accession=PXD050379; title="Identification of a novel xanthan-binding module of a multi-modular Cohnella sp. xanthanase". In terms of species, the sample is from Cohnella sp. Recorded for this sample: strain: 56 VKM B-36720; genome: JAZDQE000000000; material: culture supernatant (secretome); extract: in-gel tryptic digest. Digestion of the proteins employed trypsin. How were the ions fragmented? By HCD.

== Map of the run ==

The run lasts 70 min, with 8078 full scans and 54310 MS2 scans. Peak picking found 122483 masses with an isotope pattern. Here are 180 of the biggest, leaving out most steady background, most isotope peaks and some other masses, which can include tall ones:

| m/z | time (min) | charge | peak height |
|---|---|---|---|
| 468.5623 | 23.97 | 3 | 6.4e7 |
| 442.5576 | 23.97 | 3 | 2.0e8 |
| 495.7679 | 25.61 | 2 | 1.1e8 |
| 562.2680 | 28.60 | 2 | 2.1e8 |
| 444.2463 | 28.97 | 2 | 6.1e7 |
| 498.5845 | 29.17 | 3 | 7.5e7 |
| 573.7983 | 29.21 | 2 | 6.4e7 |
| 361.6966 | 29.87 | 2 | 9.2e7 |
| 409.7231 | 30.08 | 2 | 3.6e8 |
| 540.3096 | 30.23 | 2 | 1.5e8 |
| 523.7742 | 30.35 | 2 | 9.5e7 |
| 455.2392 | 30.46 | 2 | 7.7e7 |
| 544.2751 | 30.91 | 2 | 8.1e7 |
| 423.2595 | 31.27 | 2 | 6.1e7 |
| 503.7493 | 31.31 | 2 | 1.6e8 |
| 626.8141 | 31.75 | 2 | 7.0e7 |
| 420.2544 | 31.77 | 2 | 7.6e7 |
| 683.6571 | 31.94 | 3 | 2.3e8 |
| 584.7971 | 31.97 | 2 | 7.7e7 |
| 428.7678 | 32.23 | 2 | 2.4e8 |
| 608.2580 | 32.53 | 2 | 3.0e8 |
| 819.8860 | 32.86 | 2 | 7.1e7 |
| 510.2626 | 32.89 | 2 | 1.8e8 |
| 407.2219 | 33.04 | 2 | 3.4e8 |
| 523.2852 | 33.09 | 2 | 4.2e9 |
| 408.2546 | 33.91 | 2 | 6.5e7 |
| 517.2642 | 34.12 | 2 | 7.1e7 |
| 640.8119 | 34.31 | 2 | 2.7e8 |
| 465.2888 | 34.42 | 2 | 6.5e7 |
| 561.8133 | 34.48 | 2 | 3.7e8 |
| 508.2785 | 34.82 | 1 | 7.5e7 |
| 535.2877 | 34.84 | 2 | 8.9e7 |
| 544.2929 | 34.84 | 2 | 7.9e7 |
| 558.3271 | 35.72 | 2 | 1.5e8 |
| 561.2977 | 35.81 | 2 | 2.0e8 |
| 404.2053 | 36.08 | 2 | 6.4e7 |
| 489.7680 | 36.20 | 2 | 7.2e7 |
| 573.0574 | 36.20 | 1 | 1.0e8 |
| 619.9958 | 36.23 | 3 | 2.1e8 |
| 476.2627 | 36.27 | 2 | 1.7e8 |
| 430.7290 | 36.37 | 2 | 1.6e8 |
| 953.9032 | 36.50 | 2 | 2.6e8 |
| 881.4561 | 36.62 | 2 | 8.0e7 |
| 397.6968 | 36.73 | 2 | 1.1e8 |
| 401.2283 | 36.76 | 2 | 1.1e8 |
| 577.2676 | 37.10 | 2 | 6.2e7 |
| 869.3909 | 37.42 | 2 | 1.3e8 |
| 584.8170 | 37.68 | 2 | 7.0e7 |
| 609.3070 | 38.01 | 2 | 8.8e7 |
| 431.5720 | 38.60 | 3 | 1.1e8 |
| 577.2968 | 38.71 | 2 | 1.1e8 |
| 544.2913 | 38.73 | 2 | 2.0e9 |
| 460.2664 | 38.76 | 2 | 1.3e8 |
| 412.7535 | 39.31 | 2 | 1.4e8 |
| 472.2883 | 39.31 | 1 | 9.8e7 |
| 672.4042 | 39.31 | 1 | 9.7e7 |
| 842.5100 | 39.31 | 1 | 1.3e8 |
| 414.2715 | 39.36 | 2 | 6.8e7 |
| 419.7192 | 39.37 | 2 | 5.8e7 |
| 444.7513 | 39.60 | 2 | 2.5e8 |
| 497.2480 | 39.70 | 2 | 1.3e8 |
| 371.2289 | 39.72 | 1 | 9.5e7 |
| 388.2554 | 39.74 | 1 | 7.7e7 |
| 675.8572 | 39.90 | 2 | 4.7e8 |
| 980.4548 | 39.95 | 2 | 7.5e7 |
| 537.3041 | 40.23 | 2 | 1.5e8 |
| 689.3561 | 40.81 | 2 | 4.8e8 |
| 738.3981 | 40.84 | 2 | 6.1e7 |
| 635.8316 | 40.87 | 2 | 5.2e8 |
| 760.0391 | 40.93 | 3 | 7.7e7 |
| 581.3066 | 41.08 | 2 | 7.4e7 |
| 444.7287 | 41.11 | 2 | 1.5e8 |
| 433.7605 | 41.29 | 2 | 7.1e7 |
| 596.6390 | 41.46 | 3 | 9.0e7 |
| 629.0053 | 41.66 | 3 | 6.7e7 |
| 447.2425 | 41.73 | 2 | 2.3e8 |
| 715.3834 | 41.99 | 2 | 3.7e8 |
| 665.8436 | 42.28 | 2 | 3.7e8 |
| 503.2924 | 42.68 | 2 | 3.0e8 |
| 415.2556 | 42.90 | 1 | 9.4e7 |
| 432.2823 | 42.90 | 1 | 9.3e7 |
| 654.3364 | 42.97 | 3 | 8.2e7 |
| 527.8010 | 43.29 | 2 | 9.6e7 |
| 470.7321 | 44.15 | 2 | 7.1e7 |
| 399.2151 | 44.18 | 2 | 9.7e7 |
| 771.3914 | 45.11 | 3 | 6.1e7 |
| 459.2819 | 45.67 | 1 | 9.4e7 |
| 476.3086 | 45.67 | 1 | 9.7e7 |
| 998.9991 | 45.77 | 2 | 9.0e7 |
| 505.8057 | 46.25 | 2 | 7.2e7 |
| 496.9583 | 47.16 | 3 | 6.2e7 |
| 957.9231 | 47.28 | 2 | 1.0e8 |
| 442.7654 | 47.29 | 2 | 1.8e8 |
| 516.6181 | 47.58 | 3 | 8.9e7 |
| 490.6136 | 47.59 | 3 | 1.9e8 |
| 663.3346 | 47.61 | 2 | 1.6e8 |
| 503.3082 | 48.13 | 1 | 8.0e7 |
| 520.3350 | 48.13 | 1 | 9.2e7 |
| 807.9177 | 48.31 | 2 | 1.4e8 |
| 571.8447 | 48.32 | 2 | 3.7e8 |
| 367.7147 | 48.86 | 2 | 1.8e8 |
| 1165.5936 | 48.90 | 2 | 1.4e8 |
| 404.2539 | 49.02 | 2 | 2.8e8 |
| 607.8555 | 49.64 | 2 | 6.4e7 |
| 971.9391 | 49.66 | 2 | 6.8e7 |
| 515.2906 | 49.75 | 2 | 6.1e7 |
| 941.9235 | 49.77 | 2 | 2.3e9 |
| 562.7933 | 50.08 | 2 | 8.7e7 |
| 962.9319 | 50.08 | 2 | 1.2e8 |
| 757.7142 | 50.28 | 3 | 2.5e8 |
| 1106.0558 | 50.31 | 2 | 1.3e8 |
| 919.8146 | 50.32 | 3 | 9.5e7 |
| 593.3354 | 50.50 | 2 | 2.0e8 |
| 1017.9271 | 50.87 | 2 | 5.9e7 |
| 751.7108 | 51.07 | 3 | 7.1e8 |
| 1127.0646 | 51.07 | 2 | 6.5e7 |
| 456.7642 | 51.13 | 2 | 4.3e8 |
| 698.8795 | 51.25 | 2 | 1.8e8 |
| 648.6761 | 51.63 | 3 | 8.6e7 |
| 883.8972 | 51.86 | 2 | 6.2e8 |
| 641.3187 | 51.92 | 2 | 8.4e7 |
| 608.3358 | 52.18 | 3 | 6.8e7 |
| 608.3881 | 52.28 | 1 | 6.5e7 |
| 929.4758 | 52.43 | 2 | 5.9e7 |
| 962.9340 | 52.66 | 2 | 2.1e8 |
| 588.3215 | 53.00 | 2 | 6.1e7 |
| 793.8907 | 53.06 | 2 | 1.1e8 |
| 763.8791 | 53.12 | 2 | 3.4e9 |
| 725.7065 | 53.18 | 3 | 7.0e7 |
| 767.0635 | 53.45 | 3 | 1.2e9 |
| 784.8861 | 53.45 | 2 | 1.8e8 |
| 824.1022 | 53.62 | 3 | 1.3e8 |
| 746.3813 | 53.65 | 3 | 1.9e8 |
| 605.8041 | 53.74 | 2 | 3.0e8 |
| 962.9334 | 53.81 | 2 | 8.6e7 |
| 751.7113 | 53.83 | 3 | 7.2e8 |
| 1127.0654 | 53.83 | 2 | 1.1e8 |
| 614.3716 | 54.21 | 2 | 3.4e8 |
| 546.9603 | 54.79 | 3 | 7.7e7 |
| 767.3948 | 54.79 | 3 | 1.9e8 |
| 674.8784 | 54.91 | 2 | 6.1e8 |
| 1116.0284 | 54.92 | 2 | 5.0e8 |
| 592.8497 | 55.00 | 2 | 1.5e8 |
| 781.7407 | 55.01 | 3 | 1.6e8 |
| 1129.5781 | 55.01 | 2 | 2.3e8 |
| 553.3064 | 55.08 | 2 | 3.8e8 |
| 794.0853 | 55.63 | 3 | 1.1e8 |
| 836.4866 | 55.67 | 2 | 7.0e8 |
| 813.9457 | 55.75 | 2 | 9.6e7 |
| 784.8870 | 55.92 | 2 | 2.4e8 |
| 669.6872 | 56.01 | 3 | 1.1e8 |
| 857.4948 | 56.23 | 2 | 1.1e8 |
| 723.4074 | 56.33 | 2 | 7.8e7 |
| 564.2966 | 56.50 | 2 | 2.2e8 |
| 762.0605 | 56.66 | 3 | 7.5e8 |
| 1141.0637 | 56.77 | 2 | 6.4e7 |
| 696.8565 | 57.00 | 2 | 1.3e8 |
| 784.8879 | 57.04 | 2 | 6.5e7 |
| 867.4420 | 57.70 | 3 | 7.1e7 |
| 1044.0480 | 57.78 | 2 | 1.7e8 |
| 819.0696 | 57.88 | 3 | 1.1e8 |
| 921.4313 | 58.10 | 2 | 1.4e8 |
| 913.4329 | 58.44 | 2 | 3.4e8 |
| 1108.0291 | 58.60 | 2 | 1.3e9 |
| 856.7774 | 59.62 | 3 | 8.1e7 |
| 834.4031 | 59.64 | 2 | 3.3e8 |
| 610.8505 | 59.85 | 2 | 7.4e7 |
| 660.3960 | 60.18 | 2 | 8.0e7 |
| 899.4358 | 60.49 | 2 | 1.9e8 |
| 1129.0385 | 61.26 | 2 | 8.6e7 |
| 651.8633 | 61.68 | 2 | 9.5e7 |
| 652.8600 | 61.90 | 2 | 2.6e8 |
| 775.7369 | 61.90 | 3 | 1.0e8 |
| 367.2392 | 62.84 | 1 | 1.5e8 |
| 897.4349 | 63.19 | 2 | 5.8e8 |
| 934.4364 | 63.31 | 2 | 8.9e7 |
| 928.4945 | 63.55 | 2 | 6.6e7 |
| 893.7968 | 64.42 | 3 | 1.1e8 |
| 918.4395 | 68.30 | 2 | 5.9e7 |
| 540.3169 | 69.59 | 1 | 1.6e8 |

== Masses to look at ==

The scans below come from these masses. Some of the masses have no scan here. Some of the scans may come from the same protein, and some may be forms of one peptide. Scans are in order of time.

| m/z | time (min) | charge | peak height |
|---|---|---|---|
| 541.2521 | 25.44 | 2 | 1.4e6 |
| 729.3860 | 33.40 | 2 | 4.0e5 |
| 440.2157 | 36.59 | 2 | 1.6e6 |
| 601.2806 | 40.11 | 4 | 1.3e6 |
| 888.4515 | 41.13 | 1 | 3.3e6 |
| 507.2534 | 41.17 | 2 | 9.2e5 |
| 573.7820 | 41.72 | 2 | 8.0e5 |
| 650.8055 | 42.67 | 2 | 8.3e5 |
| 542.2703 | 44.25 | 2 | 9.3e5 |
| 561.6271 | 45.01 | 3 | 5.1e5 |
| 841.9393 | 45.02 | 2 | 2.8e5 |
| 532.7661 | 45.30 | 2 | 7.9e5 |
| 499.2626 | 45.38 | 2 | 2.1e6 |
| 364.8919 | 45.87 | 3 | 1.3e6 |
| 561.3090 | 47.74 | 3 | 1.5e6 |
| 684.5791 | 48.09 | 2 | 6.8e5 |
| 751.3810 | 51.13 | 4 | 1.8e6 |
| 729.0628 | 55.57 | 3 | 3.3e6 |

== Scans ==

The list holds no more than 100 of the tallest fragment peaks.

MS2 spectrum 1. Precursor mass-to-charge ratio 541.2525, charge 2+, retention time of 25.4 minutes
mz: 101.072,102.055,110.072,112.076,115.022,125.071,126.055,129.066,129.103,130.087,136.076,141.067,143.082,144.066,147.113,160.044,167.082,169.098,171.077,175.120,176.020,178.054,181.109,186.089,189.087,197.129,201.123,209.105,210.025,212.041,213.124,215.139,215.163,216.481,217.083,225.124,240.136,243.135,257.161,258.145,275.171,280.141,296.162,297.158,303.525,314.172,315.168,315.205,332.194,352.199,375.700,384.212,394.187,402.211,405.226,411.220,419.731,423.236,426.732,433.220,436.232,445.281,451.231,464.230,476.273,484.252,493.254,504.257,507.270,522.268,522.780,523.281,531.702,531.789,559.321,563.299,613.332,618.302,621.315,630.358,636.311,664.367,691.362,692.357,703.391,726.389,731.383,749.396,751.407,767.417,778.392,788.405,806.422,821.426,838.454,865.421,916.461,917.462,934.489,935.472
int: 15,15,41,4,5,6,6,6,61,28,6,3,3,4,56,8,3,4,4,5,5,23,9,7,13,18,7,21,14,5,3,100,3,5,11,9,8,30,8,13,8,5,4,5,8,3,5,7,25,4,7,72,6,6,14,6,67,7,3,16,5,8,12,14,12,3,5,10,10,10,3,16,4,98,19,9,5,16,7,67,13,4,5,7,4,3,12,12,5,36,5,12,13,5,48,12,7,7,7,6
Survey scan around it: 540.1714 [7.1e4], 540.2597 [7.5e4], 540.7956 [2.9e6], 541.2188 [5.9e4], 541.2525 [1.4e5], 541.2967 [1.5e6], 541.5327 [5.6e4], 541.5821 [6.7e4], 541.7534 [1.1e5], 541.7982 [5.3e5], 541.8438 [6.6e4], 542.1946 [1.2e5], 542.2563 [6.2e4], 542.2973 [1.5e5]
Fragment assignments: y1+ at 175.12 | y4+ at 464.23 | y5+ at 563.30 | y6+ at 691.36 | y7+ at 778.39 | y8+ at 865.42 | y8++ at 433.22 | b2+ at 217.08 | a2+ at 189.09 | imm Q at 101.07 | imm E at 102.06
Peptide: SESSQVAMSR (90%)

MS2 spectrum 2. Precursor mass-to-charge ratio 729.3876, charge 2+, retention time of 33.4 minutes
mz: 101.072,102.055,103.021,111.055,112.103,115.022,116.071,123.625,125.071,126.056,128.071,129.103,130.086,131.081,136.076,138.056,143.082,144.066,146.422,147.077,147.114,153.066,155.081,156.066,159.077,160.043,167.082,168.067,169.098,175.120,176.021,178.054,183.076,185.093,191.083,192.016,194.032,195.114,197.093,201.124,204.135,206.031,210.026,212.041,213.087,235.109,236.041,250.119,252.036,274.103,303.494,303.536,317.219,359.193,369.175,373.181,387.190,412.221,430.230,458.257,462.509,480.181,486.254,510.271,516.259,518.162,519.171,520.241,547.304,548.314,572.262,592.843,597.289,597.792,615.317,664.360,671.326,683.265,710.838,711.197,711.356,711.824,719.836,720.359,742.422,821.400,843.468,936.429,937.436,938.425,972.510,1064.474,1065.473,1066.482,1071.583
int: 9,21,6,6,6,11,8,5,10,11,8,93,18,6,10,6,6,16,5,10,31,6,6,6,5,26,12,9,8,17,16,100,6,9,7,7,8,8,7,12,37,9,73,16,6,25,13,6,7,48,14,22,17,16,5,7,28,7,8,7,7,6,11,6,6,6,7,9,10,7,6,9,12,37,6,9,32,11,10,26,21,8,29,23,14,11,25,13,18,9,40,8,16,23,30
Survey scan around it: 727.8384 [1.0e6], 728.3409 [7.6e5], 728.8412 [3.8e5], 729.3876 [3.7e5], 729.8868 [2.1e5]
Fragment assignments: y1+ at 147.11 | y4+ at 430.23 | y7+ at 742.42 | y8+ at 843.47 | y9+ at 972.51 | y10+ at 1071.58 | b2+ at 159.08 | b4+ at 387.19 | b5+ at 486.25 | y1-H2O+ at 129.10 | y1-NH3+ at 130.09 | y4-H2O+ at 412.22 | b4-H2O+ at 369.18 | b6-H2O+ at 597.29 | a2+ at 131.08 | a4+ at 359.19 | imm E at 102.06
Peptide: SAEVVETGVRPGEK (99%)

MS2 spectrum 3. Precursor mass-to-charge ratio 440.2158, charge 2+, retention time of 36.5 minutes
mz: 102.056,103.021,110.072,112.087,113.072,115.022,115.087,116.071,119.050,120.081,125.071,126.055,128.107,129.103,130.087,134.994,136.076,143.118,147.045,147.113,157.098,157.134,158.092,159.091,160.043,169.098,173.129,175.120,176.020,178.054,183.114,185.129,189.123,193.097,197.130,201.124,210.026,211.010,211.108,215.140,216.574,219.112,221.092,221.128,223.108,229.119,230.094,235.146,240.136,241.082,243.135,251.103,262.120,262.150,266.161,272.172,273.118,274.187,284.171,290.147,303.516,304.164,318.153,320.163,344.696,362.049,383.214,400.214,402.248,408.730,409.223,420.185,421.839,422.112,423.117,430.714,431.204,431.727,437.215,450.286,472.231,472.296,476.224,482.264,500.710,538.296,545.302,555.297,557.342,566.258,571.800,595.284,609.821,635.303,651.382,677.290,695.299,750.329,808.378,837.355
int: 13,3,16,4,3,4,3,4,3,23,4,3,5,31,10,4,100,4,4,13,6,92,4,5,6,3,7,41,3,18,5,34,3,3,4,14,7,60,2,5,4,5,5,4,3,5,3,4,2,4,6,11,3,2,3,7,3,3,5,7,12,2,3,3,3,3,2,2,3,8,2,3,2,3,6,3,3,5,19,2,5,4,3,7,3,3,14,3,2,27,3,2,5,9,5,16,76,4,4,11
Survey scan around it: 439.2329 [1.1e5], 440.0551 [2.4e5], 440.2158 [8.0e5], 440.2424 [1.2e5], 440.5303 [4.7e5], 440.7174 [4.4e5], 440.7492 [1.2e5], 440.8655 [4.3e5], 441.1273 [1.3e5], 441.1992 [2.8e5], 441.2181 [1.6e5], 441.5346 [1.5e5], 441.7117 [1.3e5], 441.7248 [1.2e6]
Fragment assignments: y1+ at 175.12 | y2+ at 290.15 | y3+ at 437.22 | y4+ at 566.26 | y5+ at 695.30 | y6+ at 808.38 | b2+ at 185.13 | y1-NH3+ at 158.09 | y2-NH3+ at 273.12 | y3-NH3+ at 420.19 | y5-H2O+ at 677.29 | a2+ at 157.13 | precursor-H2O++ at 431.20 | imm E at 102.06 | imm R-NH3 at 112.09 | imm F at 120.08
Peptide: ALEEFDR (99%)
Probable co-eluting peptide: YGVYSDYGMHK, charge 3, m/z 440.53; its peaks: y1+ at 147.11 | b2+ at 221.09 | y2+ at 284.17 | b3+ at 320.16 | y4+ at 472.23 | y6+ at 750.33 | y7+ at 837.36

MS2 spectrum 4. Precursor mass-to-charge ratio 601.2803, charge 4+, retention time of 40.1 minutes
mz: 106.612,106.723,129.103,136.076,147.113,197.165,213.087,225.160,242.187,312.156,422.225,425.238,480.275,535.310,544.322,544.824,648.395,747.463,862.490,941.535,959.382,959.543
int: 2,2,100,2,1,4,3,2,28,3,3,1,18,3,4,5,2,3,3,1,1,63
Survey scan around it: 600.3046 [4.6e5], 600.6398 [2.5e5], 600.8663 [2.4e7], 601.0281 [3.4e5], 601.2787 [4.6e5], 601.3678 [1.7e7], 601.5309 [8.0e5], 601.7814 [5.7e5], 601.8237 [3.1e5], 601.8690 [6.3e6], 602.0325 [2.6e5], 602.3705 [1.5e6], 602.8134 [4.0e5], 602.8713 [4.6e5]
Fragment assignments: y1+ at 147.11 | y1-H2O+ at 129.10 | imm Y at 136.08
Peptide: TGQGNVDTYSVDYVDNDKHFK (60%)

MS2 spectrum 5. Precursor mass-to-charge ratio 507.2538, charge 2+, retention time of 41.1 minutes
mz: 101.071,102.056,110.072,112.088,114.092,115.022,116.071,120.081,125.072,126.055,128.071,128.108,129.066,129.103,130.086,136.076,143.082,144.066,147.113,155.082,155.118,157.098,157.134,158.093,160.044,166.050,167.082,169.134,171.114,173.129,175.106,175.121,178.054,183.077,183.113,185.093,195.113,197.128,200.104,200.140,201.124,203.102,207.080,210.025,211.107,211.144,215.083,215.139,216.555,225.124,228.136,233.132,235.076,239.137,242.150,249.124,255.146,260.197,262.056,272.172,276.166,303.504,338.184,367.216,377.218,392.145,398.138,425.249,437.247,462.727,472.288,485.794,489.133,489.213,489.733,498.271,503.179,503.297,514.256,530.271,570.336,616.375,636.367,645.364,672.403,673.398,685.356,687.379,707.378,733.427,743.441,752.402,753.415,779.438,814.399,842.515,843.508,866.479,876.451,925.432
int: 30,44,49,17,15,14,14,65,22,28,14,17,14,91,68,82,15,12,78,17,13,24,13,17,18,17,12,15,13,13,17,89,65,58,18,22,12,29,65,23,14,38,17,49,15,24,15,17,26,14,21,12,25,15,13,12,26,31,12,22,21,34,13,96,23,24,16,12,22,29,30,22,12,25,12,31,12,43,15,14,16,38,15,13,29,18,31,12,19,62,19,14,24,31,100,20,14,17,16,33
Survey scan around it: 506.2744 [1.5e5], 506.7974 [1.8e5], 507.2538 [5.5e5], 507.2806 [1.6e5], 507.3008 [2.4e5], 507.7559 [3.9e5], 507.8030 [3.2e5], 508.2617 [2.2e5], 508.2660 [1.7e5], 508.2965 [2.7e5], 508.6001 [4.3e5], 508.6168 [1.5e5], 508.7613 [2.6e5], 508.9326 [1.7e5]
Fragment assignments: y1+ at 175.12 | y2+ at 276.17 | y4+ at 503.30 | y5+ at 616.38 | y6+ at 779.44 | y7+ at 866.48 | b2+ at 235.08 | b3+ at 398.14 | y1-NH3+ at 158.09 | a2+ at 207.08 | imm R-NH3 at 112.09 | imm Y at 136.08
Peptide: M(ox)SYLNITR (90%)

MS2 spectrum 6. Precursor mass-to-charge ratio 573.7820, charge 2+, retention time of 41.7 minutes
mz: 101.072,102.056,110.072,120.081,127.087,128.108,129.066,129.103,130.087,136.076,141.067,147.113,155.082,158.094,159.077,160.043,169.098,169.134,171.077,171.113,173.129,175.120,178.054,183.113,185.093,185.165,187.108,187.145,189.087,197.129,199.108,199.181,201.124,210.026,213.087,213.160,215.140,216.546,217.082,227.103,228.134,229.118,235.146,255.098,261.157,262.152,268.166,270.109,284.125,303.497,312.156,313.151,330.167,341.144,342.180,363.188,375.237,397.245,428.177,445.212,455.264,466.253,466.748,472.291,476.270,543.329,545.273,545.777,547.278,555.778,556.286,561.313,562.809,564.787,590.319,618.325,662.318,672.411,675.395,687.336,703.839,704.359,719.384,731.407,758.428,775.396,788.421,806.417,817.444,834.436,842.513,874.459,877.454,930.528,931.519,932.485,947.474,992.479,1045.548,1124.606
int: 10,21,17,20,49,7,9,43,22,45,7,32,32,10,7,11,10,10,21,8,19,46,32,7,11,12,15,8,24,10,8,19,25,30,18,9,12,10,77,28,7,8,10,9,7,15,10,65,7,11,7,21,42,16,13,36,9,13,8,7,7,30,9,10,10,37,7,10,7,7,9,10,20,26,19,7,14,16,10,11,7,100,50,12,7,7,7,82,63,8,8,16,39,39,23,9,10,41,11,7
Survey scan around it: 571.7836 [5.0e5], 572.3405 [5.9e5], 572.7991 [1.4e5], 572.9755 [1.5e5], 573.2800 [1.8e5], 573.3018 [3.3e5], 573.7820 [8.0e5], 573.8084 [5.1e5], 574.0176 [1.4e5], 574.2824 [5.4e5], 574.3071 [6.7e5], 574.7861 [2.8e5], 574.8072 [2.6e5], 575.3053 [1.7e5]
Fragment assignments: y1+ at 175.12 | y2+ at 262.15 | y3+ at 375.24 | y4+ at 561.31 | y6+ at 719.38 | y7+ at 806.42 | y8+ at 877.45 | y9+ at 992.48 | y10++ at 545.27 | b2+ at 155.08 | b3+ at 270.11 | b4+ at 341.14 | b5+ at 428.18 | y1-NH3+ at 158.09 | a2+ at 127.09 | a4+ at 313.15 | internal PDA at 284.13
Peptide: GPDASGTWLSR (99%)

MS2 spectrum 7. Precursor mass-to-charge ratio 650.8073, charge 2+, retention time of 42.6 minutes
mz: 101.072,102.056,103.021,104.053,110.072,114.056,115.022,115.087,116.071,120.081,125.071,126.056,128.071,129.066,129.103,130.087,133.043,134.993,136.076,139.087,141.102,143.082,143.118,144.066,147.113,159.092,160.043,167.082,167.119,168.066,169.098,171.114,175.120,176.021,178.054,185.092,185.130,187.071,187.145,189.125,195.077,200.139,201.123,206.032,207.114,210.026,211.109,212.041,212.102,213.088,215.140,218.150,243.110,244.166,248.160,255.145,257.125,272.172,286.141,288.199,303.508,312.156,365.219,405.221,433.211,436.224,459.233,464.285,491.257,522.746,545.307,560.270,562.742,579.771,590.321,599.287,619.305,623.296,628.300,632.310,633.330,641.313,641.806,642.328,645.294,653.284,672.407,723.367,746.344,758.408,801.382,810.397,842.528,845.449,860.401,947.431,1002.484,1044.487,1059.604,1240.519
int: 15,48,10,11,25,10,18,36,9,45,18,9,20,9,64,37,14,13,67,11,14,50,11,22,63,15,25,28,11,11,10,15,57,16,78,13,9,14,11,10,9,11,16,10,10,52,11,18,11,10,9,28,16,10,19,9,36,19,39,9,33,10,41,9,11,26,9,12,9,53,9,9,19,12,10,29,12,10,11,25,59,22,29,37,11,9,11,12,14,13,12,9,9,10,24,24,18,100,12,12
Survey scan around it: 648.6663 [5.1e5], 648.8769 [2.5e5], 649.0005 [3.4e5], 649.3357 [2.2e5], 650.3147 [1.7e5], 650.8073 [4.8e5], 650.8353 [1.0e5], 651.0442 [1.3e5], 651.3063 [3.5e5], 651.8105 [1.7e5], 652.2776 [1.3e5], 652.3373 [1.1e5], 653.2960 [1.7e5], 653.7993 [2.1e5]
Fragment assignments: y1+ at 147.11 | y2+ at 248.16 | y4+ at 436.22 | y5+ at 599.29 | y7+ at 860.40 | y8+ at 947.43 | y9+ at 1044.49 | y9++ at 522.75 | y10++ at 579.77 | b2+ at 143.08 | b3+ at 257.13 | y1-H2O+ at 129.10 | y1-NH3+ at 130.09 | b2-H2O+ at 125.07 | a2+ at 115.09 | imm M at 104.05 | imm F at 120.08 | imm Y at 136.08
Peptide: AANPSNFYGMTK (99%)

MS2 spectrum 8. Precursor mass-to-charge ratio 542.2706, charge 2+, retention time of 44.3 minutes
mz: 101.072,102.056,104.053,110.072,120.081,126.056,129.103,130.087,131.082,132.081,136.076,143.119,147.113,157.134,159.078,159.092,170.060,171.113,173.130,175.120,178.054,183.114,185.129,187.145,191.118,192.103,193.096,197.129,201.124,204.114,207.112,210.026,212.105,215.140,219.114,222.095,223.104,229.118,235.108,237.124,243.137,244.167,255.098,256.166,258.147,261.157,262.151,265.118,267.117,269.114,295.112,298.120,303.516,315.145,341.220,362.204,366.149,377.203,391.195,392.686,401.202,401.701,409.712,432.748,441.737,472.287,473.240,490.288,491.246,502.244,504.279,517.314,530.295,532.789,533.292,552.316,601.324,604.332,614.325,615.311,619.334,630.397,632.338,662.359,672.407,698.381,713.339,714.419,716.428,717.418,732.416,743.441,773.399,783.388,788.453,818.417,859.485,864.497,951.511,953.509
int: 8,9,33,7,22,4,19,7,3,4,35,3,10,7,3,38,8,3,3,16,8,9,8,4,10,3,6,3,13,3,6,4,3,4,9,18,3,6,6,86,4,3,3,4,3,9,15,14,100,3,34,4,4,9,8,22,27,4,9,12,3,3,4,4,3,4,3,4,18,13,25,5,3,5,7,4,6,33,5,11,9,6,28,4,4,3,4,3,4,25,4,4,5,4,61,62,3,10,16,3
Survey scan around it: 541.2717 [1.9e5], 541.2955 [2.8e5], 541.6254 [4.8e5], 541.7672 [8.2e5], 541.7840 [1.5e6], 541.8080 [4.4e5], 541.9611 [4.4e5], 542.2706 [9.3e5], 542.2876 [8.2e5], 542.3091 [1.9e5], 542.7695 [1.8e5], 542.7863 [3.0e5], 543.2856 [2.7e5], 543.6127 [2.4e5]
Fragment assignments: y1+ at 175.12 | y2+ at 262.15 | y3+ at 391.20 | y4+ at 504.28 | y5+ at 632.34 | y6+ at 818.42 | y6++ at 409.71 | y7++ at 491.25 | b2+ at 265.12 | y5-H2O+ at 614.33 | y5-NH3+ at 615.31 | y6-NH3++ at 401.20 | a2+ at 237.12 | imm Q at 101.07 | imm E at 102.06 | imm Y at 136.08 | imm W at 159.09 | y6-NH3++ M+1 at 401.70
Peptide: TYWQLESR via the M+1 peak (99%)

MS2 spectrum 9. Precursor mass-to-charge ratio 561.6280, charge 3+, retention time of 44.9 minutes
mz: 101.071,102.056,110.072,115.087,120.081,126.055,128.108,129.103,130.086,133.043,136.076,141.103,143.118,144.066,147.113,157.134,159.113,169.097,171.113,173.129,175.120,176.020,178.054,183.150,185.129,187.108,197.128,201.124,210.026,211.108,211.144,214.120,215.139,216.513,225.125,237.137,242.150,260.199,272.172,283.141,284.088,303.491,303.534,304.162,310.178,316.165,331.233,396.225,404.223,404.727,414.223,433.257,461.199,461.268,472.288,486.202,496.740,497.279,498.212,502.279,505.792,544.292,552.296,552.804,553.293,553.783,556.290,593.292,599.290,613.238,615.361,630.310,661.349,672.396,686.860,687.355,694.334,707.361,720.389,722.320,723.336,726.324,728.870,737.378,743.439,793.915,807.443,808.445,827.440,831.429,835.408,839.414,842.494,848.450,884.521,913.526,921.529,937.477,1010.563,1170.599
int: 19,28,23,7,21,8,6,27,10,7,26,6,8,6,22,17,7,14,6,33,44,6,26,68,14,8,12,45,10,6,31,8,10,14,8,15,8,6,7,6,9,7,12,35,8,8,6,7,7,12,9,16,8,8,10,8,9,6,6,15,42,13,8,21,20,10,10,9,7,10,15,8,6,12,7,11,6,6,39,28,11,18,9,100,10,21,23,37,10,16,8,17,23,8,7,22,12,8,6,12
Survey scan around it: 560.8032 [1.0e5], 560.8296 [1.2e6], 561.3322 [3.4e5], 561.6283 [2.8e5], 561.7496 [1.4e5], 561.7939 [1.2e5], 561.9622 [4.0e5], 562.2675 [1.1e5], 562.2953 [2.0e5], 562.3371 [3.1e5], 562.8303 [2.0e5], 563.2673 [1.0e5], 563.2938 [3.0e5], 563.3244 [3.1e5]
Fragment assignments: y1+ at 147.11 | y2+ at 260.20 | y3+ at 331.23 | y6+ at 720.39 | y7+ at 848.45 | b2+ at 237.14 | b4+ at 433.26 | b5+ at 593.29 | b6+ at 722.32 | b7+ at 835.41 | y1-H2O+ at 129.10 | y1-NH3+ at 130.09 | y7-NH3+ at 831.43 | a6+ at 694.33 | imm Q at 101.07 | imm E at 102.06 | imm H at 110.07 | imm C(cam) at 133.04 | imm Y at 136.08
Peptide: HVPVC(cam)EIQPYEALK (99%)

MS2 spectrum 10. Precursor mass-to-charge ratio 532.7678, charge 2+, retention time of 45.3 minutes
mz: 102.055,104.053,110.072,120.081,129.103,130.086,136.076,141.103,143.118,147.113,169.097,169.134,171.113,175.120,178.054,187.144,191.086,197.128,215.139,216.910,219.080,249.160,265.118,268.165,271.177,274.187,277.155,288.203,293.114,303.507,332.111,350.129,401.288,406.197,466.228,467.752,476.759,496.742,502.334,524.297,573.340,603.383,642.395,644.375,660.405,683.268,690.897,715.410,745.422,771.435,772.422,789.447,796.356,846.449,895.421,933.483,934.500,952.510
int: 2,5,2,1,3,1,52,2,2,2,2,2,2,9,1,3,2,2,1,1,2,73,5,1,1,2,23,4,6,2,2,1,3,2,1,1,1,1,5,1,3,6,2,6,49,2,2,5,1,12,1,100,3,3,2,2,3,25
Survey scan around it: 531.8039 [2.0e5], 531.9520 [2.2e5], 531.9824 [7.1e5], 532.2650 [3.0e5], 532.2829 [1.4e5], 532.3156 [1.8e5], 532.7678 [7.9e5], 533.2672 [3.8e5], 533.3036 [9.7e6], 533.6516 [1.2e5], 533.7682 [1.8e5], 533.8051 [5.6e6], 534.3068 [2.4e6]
Fragment assignments: y1+ at 175.12 | y2+ at 274.19 | y5+ at 573.34 | y6+ at 644.38 | y7+ at 715.41 | y8+ at 846.45 | y9+ at 933.48 | b2+ at 219.08 | b3-H2O+ at 332.11 | a2+ at 191.09 | imm E at 102.06 | imm M at 104.05
Peptide: MSMAAGLEVR (90%)

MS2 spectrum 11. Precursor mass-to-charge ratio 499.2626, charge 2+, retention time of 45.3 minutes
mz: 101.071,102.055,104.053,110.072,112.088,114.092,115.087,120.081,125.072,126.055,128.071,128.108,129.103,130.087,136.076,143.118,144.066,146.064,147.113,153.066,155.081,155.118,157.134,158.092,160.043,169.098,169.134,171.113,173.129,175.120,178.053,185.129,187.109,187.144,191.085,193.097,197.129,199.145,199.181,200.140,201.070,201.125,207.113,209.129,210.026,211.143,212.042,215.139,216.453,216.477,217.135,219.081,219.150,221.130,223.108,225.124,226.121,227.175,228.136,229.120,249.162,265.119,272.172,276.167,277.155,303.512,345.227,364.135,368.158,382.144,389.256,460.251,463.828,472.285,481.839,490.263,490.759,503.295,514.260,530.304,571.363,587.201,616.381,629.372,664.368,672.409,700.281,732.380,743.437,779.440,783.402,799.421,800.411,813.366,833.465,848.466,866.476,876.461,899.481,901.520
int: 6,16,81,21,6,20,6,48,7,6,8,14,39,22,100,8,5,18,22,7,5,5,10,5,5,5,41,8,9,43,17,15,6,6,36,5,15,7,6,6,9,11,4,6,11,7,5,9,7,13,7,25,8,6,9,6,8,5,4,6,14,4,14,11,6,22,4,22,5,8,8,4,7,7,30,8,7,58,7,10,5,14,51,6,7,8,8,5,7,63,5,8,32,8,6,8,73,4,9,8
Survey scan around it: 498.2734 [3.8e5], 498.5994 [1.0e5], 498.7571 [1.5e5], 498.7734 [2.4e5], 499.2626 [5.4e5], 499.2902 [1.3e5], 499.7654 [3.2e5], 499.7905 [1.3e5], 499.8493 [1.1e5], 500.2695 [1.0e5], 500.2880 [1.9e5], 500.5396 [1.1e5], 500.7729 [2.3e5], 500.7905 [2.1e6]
Against scan 5, the neutral mass is about 15.98 Da lighter. The peaks in common include that scan's y1+, y2+, y4+, y5+, y6+ and y7+.
Fragment assignments: y1+ at 175.12 | y2+ at 276.17 | y3+ at 389.26 | y4+ at 503.30 | y5+ at 616.38 | y6+ at 779.44 | y7+ at 866.48 | b2+ at 219.08 | b3+ at 382.14 | y1-NH3+ at 158.09 | y7-H2O+ at 848.47 | b2-H2O+ at 201.07 | b3-H2O+ at 364.14 | a2+ at 191.09 | precursor-H2O++ at 490.26 | internal IT-CO at 187.14 | internal IT-H2O at 197.13 | internal LN-CO at 200.14 | internal IT at 215.14 | internal LN at 228.14 | internal YL-CO at 249.16 | internal YL at 277.16 | imm M at 104.05 | imm R-NH3 at 112.09 | imm Y at 136.08
Peptide: MSYLNITR (99%)

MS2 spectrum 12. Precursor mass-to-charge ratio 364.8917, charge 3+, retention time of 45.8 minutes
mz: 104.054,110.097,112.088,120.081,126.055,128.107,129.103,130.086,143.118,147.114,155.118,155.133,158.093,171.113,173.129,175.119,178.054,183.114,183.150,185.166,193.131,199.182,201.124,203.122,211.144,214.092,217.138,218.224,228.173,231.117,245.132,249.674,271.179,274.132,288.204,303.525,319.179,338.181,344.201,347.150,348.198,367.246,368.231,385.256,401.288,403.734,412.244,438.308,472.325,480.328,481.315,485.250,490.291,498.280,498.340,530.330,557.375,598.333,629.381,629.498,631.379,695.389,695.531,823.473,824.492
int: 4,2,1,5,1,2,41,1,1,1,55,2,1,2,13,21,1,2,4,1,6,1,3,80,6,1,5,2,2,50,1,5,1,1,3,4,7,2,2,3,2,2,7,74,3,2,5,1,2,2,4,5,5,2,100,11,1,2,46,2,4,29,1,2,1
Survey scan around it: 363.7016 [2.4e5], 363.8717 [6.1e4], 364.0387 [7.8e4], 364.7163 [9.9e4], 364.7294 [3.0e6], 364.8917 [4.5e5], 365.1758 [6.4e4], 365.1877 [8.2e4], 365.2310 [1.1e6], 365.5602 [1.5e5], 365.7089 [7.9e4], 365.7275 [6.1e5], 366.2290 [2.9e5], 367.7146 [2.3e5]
Fragment assignments: y1+ at 175.12 | y2+ at 338.18 | y3+ at 485.25 | y4+ at 598.33 | y5+ at 695.39 | y5++ at 348.20 | y6+ at 823.47 | y6++ at 412.24 | y8++ at 490.29 | b2+ at 171.11 | y1-NH3+ at 158.09 | y6-NH3++ at 403.73 | a2+ at 143.12 | imm R-NH3 at 112.09 | imm F at 120.08
Peptide: LGVKPLFYR (90%)

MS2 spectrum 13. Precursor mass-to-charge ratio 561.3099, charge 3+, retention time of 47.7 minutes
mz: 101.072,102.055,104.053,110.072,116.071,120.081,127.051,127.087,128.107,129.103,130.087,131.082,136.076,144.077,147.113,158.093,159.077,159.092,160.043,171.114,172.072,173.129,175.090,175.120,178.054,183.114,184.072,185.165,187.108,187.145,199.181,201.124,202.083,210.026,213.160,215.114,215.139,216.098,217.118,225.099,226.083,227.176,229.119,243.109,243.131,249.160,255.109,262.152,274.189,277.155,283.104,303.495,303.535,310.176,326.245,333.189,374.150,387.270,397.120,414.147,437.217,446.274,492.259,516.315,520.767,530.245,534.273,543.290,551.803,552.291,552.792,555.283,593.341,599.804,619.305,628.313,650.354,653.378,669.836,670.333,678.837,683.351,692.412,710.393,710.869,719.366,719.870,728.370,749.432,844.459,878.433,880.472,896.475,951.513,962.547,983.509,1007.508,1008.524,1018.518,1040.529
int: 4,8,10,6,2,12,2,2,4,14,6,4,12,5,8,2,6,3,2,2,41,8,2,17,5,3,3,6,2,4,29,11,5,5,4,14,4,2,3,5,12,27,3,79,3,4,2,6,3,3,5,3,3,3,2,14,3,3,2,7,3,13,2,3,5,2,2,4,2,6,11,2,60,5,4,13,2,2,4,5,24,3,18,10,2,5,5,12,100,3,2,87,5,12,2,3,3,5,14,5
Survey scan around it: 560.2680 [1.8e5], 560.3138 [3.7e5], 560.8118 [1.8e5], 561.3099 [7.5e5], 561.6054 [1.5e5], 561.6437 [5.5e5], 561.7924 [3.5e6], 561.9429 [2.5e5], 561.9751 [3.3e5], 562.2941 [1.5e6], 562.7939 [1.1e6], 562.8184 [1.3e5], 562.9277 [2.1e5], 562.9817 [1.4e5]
Fragment assignments: y1+ at 175.12 | y2+ at 274.19 | y3+ at 387.27 | y4+ at 516.32 | y5+ at 653.38 | y6+ at 710.39 | y7+ at 896.48 | y8+ at 983.51 | y8++ at 492.26 | y9+ at 1040.53 | y9++ at 520.77 | y11++ at 599.80 | y12++ at 628.31 | y13++ at 678.84 | y14++ at 728.37 | b2+ at 227.18 | b3+ at 326.25 | y1-NH3+ at 158.09 | y12-H2O++ at 619.31 | y13-H2O++ at 669.84 | y13-NH3++ at 670.33 | y14-H2O++ at 719.37 | a2+ at 199.18 | internal TGG at 216.10 | internal GHEL at 437.22 | imm E at 102.06 | imm H at 110.07 | imm W at 159.09 | y14-H2O++ M+1 at 719.87
Peptide: ILVTGGTGSWGHELVR (99%)

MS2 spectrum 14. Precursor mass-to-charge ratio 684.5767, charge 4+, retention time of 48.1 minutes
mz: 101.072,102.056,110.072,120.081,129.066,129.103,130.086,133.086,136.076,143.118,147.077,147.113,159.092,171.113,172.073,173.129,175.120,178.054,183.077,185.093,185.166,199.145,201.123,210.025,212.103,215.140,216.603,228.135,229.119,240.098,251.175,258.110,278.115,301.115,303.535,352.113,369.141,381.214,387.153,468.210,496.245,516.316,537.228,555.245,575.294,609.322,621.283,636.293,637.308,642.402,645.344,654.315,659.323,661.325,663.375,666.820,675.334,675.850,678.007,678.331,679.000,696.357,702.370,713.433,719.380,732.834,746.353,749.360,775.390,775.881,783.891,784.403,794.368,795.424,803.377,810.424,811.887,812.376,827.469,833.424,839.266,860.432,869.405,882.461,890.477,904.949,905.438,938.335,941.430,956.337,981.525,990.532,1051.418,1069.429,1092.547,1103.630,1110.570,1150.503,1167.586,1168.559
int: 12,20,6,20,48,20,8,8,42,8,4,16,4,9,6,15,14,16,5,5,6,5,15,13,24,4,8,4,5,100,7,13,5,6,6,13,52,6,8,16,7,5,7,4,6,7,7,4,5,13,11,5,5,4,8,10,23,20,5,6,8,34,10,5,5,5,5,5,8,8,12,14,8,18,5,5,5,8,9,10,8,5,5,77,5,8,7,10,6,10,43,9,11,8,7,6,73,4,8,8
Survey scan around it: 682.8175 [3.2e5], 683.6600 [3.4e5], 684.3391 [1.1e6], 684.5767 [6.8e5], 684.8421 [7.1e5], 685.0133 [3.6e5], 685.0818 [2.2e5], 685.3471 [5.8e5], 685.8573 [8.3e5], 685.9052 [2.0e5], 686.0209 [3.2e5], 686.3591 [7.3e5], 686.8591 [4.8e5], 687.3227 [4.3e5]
Fragment assignments: y1+ at 175.12 | y5+ at 642.40 | y6+ at 713.43 | y7+ at 827.47 | y8+ at 990.53 | y9+ at 1103.63 | y11++ at 645.34 | y12++ at 702.37 | y13++ at 783.89 | y14++ at 833.42 | b8+ at 956.34 | b9+ at 1069.43 | y13-NH3++ at 775.39 | b2-H2O+ at 183.08 | b7-H2O+ at 839.27 | b8-H2O+ at 938.34 | b9-H2O+ at 1051.42 | b10-H2O+ at 1150.50 | a1+ at 102.06 | imm H at 110.07 | imm Y at 136.08
Peptide: EAEDHDC(cam)VIVYNGELYNAPELKR via the M+1 peak (90%); else EAEDHDC(cam)VIVYN(deam)GELYNAPELKR (10%)

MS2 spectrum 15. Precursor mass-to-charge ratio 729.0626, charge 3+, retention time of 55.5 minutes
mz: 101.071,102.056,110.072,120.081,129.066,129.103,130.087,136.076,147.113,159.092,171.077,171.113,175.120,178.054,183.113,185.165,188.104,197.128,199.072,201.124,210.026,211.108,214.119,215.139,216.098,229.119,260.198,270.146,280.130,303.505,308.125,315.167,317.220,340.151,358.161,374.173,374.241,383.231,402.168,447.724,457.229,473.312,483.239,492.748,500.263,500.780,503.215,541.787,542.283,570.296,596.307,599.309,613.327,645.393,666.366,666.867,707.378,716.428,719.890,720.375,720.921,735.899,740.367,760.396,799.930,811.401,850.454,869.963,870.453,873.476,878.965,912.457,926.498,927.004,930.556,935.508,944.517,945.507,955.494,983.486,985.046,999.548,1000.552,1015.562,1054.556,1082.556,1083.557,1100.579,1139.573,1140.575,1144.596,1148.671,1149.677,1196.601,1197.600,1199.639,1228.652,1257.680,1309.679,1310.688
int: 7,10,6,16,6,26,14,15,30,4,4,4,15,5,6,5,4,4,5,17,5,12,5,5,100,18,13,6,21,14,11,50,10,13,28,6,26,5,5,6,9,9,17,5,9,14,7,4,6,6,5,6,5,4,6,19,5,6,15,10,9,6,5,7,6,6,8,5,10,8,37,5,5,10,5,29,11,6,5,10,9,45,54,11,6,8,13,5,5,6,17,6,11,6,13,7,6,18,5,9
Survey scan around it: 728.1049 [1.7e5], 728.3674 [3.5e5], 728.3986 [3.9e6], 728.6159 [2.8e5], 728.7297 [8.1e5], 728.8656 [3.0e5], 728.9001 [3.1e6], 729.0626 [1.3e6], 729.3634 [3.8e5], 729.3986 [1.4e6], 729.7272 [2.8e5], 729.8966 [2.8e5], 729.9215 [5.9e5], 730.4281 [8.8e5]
Fragment assignments: y1+ at 175.12 | y6+ at 760.40 | y7+ at 873.48 | y8+ at 944.52 | y9+ at 1015.56 | y10+ at 1144.60 | y11+ at 1257.68 | y13++ at 735.90 | y14++ at 799.93 | y15++ at 850.45 | y16++ at 878.97 | y17++ at 935.51 | y18++ at 985.05 | b2+ at 216.10 | b3+ at 315.17 | y16-H2O++ at 869.96 | y16-NH3++ at 870.45 | b2-NH3+ at 199.07 | b8-NH3+ at 811.40 | a2+ at 188.10 | imm Q at 101.07 | imm E at 102.06
Peptide: TNVLGTQNVIEAAIENKVDR via the M+1 peak (99%)

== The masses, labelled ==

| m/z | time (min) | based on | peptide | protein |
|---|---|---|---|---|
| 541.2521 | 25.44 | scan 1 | SESSQVAMSR | SDR family NAD(P)-dependent oxidoreductase (A0ABT6TC39) |
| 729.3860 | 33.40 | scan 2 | SAEVVETGVRPGEK | SDR family NAD(P)-dependent oxidoreductase (A0ABT6TC39) |
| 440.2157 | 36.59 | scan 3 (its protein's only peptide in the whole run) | ALEEFDR | deoB (rests on one peptide) |
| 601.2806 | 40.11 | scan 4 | TGQGNVDTYSVDYVDNDKHFK (uncertain) | asnB, if the peptide is right |
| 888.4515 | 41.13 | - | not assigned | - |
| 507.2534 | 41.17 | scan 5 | M(ox)SYLNITR | asnB |
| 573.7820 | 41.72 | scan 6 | GPDASGTWLSR | asnB |
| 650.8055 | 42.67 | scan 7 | AANPSNFYGMTK | SDR family NAD(P)-dependent oxidoreductase (A0ABT6TC39) |
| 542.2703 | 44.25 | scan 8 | TYWQLESR via the M+1 peak | asnB |
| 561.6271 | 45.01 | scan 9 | HVPVC(cam)EIQPYEALK | SDR family NAD(P)-dependent oxidoreductase (A0ABT6TC39) |
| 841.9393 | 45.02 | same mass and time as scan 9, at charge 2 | HVPVC(cam)EIQPYEALK | SDR family NAD(P)-dependent oxidoreductase (A0ABT6TC39) |
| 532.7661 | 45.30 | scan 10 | MSMAAGLEVR | asnB |
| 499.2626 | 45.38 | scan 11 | MSYLNITR | asnB |
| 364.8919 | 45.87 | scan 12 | LGVKPLFYR | asnB |
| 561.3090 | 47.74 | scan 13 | ILVTGGTGSWGHELVR | SDR family NAD(P)-dependent oxidoreductase (A0ABT6TC39) |
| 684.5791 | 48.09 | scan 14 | EAEDHDC(cam)VIVYNGELYNAPELKR via the M+1 peak | asnB |
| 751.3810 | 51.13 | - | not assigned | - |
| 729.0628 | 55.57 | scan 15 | TNVLGTQNVIEAAIENKVDR via the M+1 peak | SDR family NAD(P)-dependent oxidoreductase (A0ABT6TC39) |

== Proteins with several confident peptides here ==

- Scans 1, 2, 7, 9, 13 and 15: 6 peptides of SDR family NAD(P)-dependent oxidoreductase (KB449_05485, A0ABT6TC39, Cohnella hashimotonis). These scans cover residues 7-22, 38-47, 85-118, 127-138 and 243-256 of its 327 residues.
- Scans 5, 6, 8, 10, 11, 12 and 14: 6 peptides of asparagine synthase (glutamine-hydrolyzing) (asnB, A0ABT6TDB6, Cohnella hashimotonis). These scans cover residues 32-42, 69-91, 147-155, 225-232, 459-466 and 478-487 of its 617 residues. Scan 4 may belong here too.